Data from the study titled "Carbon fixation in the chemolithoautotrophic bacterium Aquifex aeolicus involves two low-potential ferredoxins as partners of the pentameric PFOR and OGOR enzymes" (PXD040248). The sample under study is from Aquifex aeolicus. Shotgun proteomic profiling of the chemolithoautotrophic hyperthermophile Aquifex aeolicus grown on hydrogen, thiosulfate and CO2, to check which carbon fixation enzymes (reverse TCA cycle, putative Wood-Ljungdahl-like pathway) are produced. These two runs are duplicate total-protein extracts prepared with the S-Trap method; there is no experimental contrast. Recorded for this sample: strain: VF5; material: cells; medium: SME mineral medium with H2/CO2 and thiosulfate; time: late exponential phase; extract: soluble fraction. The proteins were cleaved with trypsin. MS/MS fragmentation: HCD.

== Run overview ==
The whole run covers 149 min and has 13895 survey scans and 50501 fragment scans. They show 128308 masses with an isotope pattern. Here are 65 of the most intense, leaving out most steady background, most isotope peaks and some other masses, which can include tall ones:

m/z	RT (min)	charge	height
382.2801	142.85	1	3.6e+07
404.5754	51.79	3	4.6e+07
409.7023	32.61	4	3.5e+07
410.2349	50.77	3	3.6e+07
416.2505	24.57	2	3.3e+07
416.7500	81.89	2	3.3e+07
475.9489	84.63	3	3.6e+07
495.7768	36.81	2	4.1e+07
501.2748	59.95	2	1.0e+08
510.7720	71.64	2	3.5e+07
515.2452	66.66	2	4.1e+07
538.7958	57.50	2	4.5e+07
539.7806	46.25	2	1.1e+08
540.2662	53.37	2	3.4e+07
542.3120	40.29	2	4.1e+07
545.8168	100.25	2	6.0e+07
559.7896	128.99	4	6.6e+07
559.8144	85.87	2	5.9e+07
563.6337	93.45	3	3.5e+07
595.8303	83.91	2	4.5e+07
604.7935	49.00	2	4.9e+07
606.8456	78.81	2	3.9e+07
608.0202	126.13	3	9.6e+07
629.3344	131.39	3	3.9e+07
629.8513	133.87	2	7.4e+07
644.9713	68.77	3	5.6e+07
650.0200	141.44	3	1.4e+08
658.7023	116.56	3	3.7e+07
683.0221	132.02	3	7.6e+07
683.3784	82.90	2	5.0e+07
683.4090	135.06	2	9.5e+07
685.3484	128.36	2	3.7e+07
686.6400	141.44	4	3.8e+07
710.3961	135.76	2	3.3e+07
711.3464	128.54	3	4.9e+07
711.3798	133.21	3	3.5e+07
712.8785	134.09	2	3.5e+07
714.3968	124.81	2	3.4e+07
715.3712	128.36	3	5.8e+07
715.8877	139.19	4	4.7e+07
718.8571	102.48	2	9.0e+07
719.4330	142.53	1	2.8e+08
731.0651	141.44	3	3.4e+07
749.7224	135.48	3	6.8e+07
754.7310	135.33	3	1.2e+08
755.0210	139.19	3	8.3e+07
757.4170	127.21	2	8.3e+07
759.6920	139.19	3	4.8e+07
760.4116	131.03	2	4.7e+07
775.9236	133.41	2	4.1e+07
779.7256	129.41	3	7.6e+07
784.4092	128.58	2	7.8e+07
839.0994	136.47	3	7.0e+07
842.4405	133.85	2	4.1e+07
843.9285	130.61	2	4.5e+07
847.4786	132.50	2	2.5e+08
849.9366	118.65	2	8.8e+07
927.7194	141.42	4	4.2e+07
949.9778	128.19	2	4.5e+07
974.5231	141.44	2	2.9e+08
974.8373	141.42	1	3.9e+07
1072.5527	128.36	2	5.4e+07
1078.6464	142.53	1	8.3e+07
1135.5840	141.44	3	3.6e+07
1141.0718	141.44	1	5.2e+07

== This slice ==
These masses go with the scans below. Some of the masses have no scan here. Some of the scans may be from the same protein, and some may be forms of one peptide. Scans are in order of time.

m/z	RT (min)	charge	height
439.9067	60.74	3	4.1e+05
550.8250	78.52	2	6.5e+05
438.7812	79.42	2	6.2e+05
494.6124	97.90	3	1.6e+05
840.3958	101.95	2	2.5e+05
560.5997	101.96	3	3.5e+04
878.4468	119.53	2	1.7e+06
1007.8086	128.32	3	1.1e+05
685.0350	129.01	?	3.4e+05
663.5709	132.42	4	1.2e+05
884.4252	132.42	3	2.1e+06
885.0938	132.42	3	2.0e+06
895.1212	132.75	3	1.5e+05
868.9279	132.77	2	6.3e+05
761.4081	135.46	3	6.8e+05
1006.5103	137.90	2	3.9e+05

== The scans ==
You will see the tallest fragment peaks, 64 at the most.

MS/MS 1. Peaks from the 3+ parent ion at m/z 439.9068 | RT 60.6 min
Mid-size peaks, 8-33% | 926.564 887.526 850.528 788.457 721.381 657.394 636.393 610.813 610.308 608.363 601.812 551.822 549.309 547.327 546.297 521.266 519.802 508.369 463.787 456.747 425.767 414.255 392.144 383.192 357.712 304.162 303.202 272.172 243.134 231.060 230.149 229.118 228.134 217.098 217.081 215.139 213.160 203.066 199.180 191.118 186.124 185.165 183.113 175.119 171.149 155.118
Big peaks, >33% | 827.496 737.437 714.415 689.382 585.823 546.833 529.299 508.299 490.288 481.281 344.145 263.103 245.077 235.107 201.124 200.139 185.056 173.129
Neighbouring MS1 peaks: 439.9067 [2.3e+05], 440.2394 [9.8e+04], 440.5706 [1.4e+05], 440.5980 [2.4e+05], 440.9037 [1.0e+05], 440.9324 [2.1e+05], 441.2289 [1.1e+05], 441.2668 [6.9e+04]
Possible identities:
#1 FDEVIGKPEGVK 0.99
Peak identities: a2 (235.107), b2 (263.103), y3 (303.202), internal DEV (344.145), y7^2 (357.712), internal PEGV (383.192), b3 (392.144), y8^2 (414.255), y9^2 (463.787), y10-17^2 (519.802), y5 (529.299), y11^2 (585.823), y6 (657.394), y7 (714.415), y8 (827.496), y9 (926.564)
Likely also present: NLIEITKPHVR [z=3] - y1 (175.119), b2 (228.134), y4 (508.299), y5 (636.393), y6 (737.437), y7 (850.528)

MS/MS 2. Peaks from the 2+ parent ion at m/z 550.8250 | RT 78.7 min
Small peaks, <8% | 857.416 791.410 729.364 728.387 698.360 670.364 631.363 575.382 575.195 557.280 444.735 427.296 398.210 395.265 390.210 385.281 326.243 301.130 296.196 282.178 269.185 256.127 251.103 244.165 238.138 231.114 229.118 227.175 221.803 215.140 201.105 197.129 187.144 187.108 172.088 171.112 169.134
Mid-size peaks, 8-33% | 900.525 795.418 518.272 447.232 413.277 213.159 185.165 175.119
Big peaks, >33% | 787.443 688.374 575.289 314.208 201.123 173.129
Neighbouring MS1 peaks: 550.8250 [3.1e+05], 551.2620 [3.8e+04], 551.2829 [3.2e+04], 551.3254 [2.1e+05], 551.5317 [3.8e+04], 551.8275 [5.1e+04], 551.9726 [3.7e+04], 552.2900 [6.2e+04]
Possible identities:
#1 SILVLGAGGASR 0.99
Peak identities: internal LG (171.112), a2 (173.129), y1 (175.119), internal LV-28 (185.165), b2 (201.123), internal LV (213.159), internal IL (227.175), b3-18 (296.196), b3 (314.208), internal ILV (326.243), a4 (385.281), y4 (390.210), b4-18 (395.265), b4 (413.277), y5 (447.232), y6 (518.272), y7-18 (557.280), y7 (575.289), y8-18 (670.364), y8 (688.374), y9 (787.443), y10 (900.525)

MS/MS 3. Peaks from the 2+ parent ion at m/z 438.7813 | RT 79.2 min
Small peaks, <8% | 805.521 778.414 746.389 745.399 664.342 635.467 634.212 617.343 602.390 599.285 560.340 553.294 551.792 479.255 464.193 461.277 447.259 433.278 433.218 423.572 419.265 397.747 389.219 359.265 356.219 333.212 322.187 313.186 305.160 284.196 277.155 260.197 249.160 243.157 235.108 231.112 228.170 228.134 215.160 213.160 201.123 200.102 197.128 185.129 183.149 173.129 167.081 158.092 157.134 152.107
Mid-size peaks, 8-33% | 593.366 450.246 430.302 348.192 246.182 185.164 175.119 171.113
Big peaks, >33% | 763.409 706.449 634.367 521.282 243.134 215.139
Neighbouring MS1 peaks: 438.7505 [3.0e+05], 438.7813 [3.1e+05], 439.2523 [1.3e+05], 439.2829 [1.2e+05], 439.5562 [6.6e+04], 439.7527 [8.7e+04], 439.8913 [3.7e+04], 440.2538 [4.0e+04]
Possible identities:
#1 AVIYALVK 0.99
Peak identities: b2 (171.113), y2-18 (228.170), y2 (246.182), b3 (284.196), internal IYA (348.192), y3 (359.265), a4 (419.265), y4 (430.302), b4 (447.259), internal IYAL (461.277), y5 (593.366), y6 (706.449), y7 (805.521)
Likely also present: LELAQFR [z=2] - y1 (175.119), b2 (243.134), y2 (322.187), b3 (356.219), y3 (450.246), y4 (521.282), y5 (634.367), y6 (763.409)

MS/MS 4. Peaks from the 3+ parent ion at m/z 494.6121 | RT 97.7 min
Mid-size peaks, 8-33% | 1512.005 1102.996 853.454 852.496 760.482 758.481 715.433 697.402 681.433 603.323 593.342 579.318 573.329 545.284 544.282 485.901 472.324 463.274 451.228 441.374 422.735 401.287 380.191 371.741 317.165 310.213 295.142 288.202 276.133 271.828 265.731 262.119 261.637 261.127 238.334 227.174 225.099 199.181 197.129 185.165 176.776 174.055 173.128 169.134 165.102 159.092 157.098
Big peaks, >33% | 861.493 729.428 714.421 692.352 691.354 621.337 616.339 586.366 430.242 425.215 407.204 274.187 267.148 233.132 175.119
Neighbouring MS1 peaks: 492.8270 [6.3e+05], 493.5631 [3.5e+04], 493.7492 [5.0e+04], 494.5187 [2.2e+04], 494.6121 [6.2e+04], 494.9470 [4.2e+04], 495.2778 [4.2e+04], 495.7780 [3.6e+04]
Possible identities:
#1 HSLSPVFQNALIR 0.99
Peak identities: y1 (175.119), b2 (225.099), b5^2 (261.637), y2 (288.202), y3 (401.287), b4-18 (407.204), y7-17^2 (422.735), b4 (425.215), y4 (472.324), y5 (586.366), a6 (593.342), b6-18 (603.323), b6 (621.337), y6-17 (697.402), y6 (714.421), y7 (861.493)

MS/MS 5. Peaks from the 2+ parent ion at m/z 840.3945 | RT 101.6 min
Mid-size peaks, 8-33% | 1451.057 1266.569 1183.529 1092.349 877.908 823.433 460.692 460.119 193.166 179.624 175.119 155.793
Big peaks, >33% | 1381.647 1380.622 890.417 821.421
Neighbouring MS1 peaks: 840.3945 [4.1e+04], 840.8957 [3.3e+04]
Possible identities:
#1 IWNGC[Carbamidomethyl]EVPYSVAER 0.90
Peak identities: y1 (175.119), y7 (821.421), y11 (1266.569), y12 (1380.622)

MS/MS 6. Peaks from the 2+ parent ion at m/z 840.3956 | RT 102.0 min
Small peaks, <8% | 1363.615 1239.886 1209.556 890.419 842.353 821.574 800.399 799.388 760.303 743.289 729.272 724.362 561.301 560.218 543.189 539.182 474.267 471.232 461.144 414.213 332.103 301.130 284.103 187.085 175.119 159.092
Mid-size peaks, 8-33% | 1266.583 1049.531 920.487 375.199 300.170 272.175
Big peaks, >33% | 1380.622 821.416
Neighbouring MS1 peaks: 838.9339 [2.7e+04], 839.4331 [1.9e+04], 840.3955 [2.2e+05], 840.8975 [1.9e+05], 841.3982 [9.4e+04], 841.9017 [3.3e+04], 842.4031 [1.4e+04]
The same precursor as scan 5 and at about the same time. Shared peaks include that scan's y1, y7, y11 and y12.
Possible identities:
#1 IWNGC[Carbamidomethyl]EVPYSVAER 0.99
Peak identities: imm(W) (159.092), y1 (175.119), a2 (272.175), b2 (300.170), internal WN (301.130), internal NGC[Carbamidomethyl] (332.103), y3 (375.199), b3 (414.213), internal NGC[Carbamidomethyl]E (461.144), b4 (471.232), y4 (474.267), y5 (561.301), y6 (724.362), b6-17 (743.289), b6 (760.303), y7 (821.416), b7-17 (842.353), y8 (920.487), y9 (1049.531), y10 (1209.556), y11 (1266.583), y12 (1380.622)

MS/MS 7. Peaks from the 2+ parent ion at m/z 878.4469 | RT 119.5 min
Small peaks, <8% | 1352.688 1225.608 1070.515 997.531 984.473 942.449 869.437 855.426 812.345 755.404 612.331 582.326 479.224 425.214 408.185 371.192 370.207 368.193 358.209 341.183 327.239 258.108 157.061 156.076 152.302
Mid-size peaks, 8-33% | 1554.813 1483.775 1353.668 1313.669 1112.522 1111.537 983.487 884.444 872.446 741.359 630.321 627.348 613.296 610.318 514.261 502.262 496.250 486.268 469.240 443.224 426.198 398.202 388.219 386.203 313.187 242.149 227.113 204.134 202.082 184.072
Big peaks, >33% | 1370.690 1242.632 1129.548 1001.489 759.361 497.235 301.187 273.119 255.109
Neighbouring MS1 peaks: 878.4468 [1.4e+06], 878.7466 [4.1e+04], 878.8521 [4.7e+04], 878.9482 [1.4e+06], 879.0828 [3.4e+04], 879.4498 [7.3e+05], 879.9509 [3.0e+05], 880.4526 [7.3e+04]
Possible identities: no confident match

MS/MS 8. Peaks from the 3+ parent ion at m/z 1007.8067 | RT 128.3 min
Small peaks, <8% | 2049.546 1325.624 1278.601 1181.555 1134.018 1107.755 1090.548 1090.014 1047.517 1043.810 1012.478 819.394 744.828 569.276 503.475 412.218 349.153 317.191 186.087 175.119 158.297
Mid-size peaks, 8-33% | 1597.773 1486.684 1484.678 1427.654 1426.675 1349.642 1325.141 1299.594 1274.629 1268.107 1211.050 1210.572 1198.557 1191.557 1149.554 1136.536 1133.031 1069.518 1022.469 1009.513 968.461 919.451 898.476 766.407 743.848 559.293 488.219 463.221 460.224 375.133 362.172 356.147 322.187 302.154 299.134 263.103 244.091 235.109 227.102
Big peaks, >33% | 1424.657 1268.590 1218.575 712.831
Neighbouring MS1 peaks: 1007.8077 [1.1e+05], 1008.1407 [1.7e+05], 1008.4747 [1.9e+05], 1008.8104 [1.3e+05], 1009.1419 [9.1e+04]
Possible identities:
#1 DFVTPHPSSPAYGQLPEETSDETTIFR 0.99
Peak identities: y1 (175.119), a2 (235.109), b2 (263.103), y2 (322.187), internal YGQ (349.153), internal PEE (356.147), b3 (362.172), b4 (463.221), y12^2 (712.831), y6 (766.407), y9 (1069.518), b11 (1136.536), y10 (1198.557), b12 (1299.594), y12 (1424.657), b14 (1484.678), b15 (1597.773)

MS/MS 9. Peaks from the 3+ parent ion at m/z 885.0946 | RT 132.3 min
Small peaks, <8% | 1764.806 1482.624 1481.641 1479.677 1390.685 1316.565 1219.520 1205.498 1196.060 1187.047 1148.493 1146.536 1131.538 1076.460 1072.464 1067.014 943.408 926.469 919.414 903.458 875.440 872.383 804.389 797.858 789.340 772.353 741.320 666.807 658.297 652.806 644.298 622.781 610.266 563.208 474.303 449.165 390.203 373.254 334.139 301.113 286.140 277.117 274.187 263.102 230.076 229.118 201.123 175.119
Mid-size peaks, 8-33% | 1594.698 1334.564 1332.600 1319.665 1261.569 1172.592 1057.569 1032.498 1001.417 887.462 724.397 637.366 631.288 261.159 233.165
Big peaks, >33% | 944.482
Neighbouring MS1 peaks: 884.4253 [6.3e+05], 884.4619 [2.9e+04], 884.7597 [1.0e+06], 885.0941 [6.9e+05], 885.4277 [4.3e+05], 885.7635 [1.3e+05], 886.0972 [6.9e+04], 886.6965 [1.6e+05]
Possible identities:
#1 LFEEERVENDAFDIGYSYTVVR as its M+2 isotope 0.99
Peak identities: y1 (175.119), internal TV (201.123), internal VE (229.118), internal ND (230.076), a2 (233.165), b2 (261.159), internal FD (263.102), y2 (274.187), internal FE (277.117), internal DIG (286.140), internal NDA (301.113), internal DAF (334.139), y3 (373.254), b3 (390.203), internal DAFD (449.165), y4 (474.303), b10-17^2 (622.781), b10^2 (631.288), y5 (637.366), b11-17^2 (658.297), b11^2 (666.807), y6 (724.397), b13-17^2 (789.340), b13^2 (797.858), b6 (804.389), y7 (887.462), b7 (903.458), y8-18 (926.469), y8 (944.482), b8 (1032.498), y9 (1057.569), y18^2 (1067.014), y19^2 (1131.538), b9 (1146.536), y10 (1172.592), y20-18^2 (1187.047), y20^2 (1196.060), b10 (1261.569), y11 (1319.665), b11 (1332.600), b12 (1479.677), b13 (1594.698), b15 (1764.806)

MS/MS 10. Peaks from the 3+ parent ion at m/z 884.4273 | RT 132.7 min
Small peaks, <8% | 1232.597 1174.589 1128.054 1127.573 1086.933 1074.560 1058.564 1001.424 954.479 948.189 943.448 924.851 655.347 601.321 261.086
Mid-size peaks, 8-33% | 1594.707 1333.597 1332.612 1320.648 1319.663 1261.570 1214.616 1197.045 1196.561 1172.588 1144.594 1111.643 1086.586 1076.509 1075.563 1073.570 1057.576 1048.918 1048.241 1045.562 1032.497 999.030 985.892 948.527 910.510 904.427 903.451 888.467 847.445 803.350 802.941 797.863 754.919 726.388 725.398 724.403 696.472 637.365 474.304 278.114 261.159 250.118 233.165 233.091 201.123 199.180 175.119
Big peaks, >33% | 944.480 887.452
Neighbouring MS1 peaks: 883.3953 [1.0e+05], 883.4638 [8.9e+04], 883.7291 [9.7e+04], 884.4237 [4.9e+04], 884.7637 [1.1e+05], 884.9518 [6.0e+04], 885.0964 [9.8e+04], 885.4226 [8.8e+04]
Possible identities:
#1 LFEEERVENDAFDIGYSYTVVR 0.99
Peak identities: y1 (175.119), internal TV (201.123), a2 (233.165), b2 (261.159), y4 (474.304), y5 (637.365), y6 (724.403), b13^2 (797.863), y7 (887.452), b7 (903.451), y8 (944.480), b8 (1032.497), y9 (1057.576), y10 (1172.588), b10 (1261.570), y11 (1319.663), b11 (1332.612), b13 (1594.707)

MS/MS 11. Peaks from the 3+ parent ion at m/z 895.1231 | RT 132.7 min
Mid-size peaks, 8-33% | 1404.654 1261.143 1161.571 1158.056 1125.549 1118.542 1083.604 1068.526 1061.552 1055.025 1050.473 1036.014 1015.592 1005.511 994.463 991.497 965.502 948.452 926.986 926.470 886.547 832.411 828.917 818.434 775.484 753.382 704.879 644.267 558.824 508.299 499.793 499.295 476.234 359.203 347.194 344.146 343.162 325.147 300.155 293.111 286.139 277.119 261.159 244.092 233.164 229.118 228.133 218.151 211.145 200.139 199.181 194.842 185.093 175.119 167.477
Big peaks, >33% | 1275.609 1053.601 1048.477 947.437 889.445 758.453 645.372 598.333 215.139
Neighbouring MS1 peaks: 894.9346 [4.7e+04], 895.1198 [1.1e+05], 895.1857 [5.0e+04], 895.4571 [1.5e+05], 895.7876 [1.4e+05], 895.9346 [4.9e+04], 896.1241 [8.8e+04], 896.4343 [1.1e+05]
Possible identities:
#1 RVFELLKETYENLTDEQVEEAK 0.99
Peak identities: y2-18 (200.139), internal LT (215.139), y2 (218.151), internal NL (228.133), internal VE (229.118), internal EN (244.092), internal FE (277.119), internal YE (293.111), y3 (347.194), y4 (476.234), b8-18^2 (499.295), b8-17^2 (499.793), b8^2 (508.299), b9^2 (558.824), b5 (645.372), b11^2 (704.879), b12-17^2 (753.382), b6 (758.453), b13^2 (818.434), y7 (832.411), b7 (886.547), p-17^3 (889.445), b15^2 (926.470), y8 (947.437), b8 (1015.592), y9 (1048.477), b17^2 (1055.025), y10 (1161.571), y11 (1275.609), y12 (1404.654)

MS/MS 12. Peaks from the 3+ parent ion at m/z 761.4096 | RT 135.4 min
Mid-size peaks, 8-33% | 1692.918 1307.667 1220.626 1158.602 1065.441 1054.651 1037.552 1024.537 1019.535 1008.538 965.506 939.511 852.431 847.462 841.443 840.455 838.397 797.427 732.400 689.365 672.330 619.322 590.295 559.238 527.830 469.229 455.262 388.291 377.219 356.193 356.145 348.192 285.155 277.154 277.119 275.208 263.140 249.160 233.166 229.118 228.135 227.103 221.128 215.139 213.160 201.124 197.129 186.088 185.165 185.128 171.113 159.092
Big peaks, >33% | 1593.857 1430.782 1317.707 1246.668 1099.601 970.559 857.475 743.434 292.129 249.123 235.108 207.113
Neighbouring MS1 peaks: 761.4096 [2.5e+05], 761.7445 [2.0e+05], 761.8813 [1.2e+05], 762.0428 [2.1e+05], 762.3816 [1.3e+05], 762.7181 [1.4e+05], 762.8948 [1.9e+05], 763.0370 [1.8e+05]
Possible identities:
#1 YAGLNAVYLAFEINPEELKK 0.99
Peak identities: internal GL (171.113), internal LA (185.128), internal NA (186.088), a2 (207.113), internal PE (227.103), internal LN (228.135), b2 (235.108), internal FE-28 (249.123), internal YL-28 (249.160), internal VY (263.140), y2 (275.208), internal FE (277.119), internal YL (277.154), internal GLN (285.155), b3 (292.129), internal YLA (348.192), internal PEE (356.145), internal AGLN (356.193), y3 (388.291), internal PEEL (469.229), b6 (590.295), b7-17 (672.330), b7 (689.365), y6 (743.434), y13^2 (797.427), y7-17 (840.455), b8 (852.431), y7 (857.475), y16^2 (939.511), b9 (965.506), y8 (970.559), b10-17 (1019.535), y9 (1099.601), y10 (1246.668), y11 (1317.707), y12 (1430.782), y13 (1593.857), y14 (1692.918)

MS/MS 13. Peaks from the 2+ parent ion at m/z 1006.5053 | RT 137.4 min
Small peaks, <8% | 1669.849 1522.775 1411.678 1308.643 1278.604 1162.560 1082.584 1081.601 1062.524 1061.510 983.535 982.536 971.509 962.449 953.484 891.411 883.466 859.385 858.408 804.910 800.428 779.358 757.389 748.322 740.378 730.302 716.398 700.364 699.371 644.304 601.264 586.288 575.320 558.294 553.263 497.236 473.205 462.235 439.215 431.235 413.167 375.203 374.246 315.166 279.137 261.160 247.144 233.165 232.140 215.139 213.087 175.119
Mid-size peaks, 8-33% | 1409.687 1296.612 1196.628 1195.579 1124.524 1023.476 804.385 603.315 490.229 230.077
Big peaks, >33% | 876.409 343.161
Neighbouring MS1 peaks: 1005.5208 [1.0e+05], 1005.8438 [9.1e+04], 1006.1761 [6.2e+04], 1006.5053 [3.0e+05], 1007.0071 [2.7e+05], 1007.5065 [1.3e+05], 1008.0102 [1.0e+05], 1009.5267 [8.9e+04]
Possible identities:
#1 DNIFIITATFPPENYEK 0.99
Peak identities: internal IT (215.139), b2 (230.077), internal IF-28 (233.165), internal IF (261.160), a3 (315.166), b3 (343.161), internal IFI (374.246), internal NIF (375.203), y3 (439.215), a4 (462.235), b4-17 (473.205), b4 (490.229), y4 (553.263), a5 (575.320), b5-17 (586.288), internal PPENY (601.264), b5 (603.315), b6-17 (699.371), b6 (716.398), internal PPENYE (730.302), y6 (779.358), b7-17 (800.428), y7-18 (858.408), y7-17 (859.385), y7 (876.409), b9-18 (971.509), y8 (1023.476), y9 (1124.524), y11-18 (1278.604), y11 (1296.612), y12 (1409.687), y13 (1522.775), y14 (1669.849)

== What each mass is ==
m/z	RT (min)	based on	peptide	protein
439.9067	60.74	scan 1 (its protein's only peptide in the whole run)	FDEVIGKPEGVK	tRNA (adenine(58)-N(1))-methyltransferase TrmI (O66653) (rests on one peptide)
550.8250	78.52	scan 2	SILVLGAGGASR	aroE
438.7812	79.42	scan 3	AVIYALVK	aroE
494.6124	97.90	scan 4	HSLSPVFQNALIR	aroE
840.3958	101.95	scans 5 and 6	IWNGC[Carbamidomethyl]EVPYSVAER	aroE
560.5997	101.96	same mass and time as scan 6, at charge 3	IWNGC[Carbamidomethyl]EVPYSVAER	aroE
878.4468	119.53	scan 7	unknown	-
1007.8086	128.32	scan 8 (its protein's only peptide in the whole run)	DFVTPHPSSPAYGQLPEETSDETTIFR	draG (rests on one peptide)
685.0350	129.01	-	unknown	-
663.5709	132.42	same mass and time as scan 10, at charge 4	LFEEERVENDAFDIGYSYTVVR	mpp
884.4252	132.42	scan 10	LFEEERVENDAFDIGYSYTVVR	mpp
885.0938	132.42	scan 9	LFEEERVENDAFDIGYSYTVVR as its M+2 isotope	mpp
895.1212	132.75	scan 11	RVFELLKETYENLTDEQVEEAK	mpp
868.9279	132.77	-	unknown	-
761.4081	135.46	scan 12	YAGLNAVYLAFEINPEELKK	aroE
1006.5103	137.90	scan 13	DNIFIITATFPPENYEK	mpp

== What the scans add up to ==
- Scans 2, 3, 4, 5, 6 and 12: 5 peptides of Shikimate dehydrogenase (NADP(+)) (aroE, O67049). These scans cover residues 18-50, 125-144 and 249-262 of its 269 residues.
- Scans 9, 10, 11 and 13: 3 peptides of Processing protease (mpp, O67308). These scans cover residues 316-332, 336-357 and 365-386 of its 433 residues.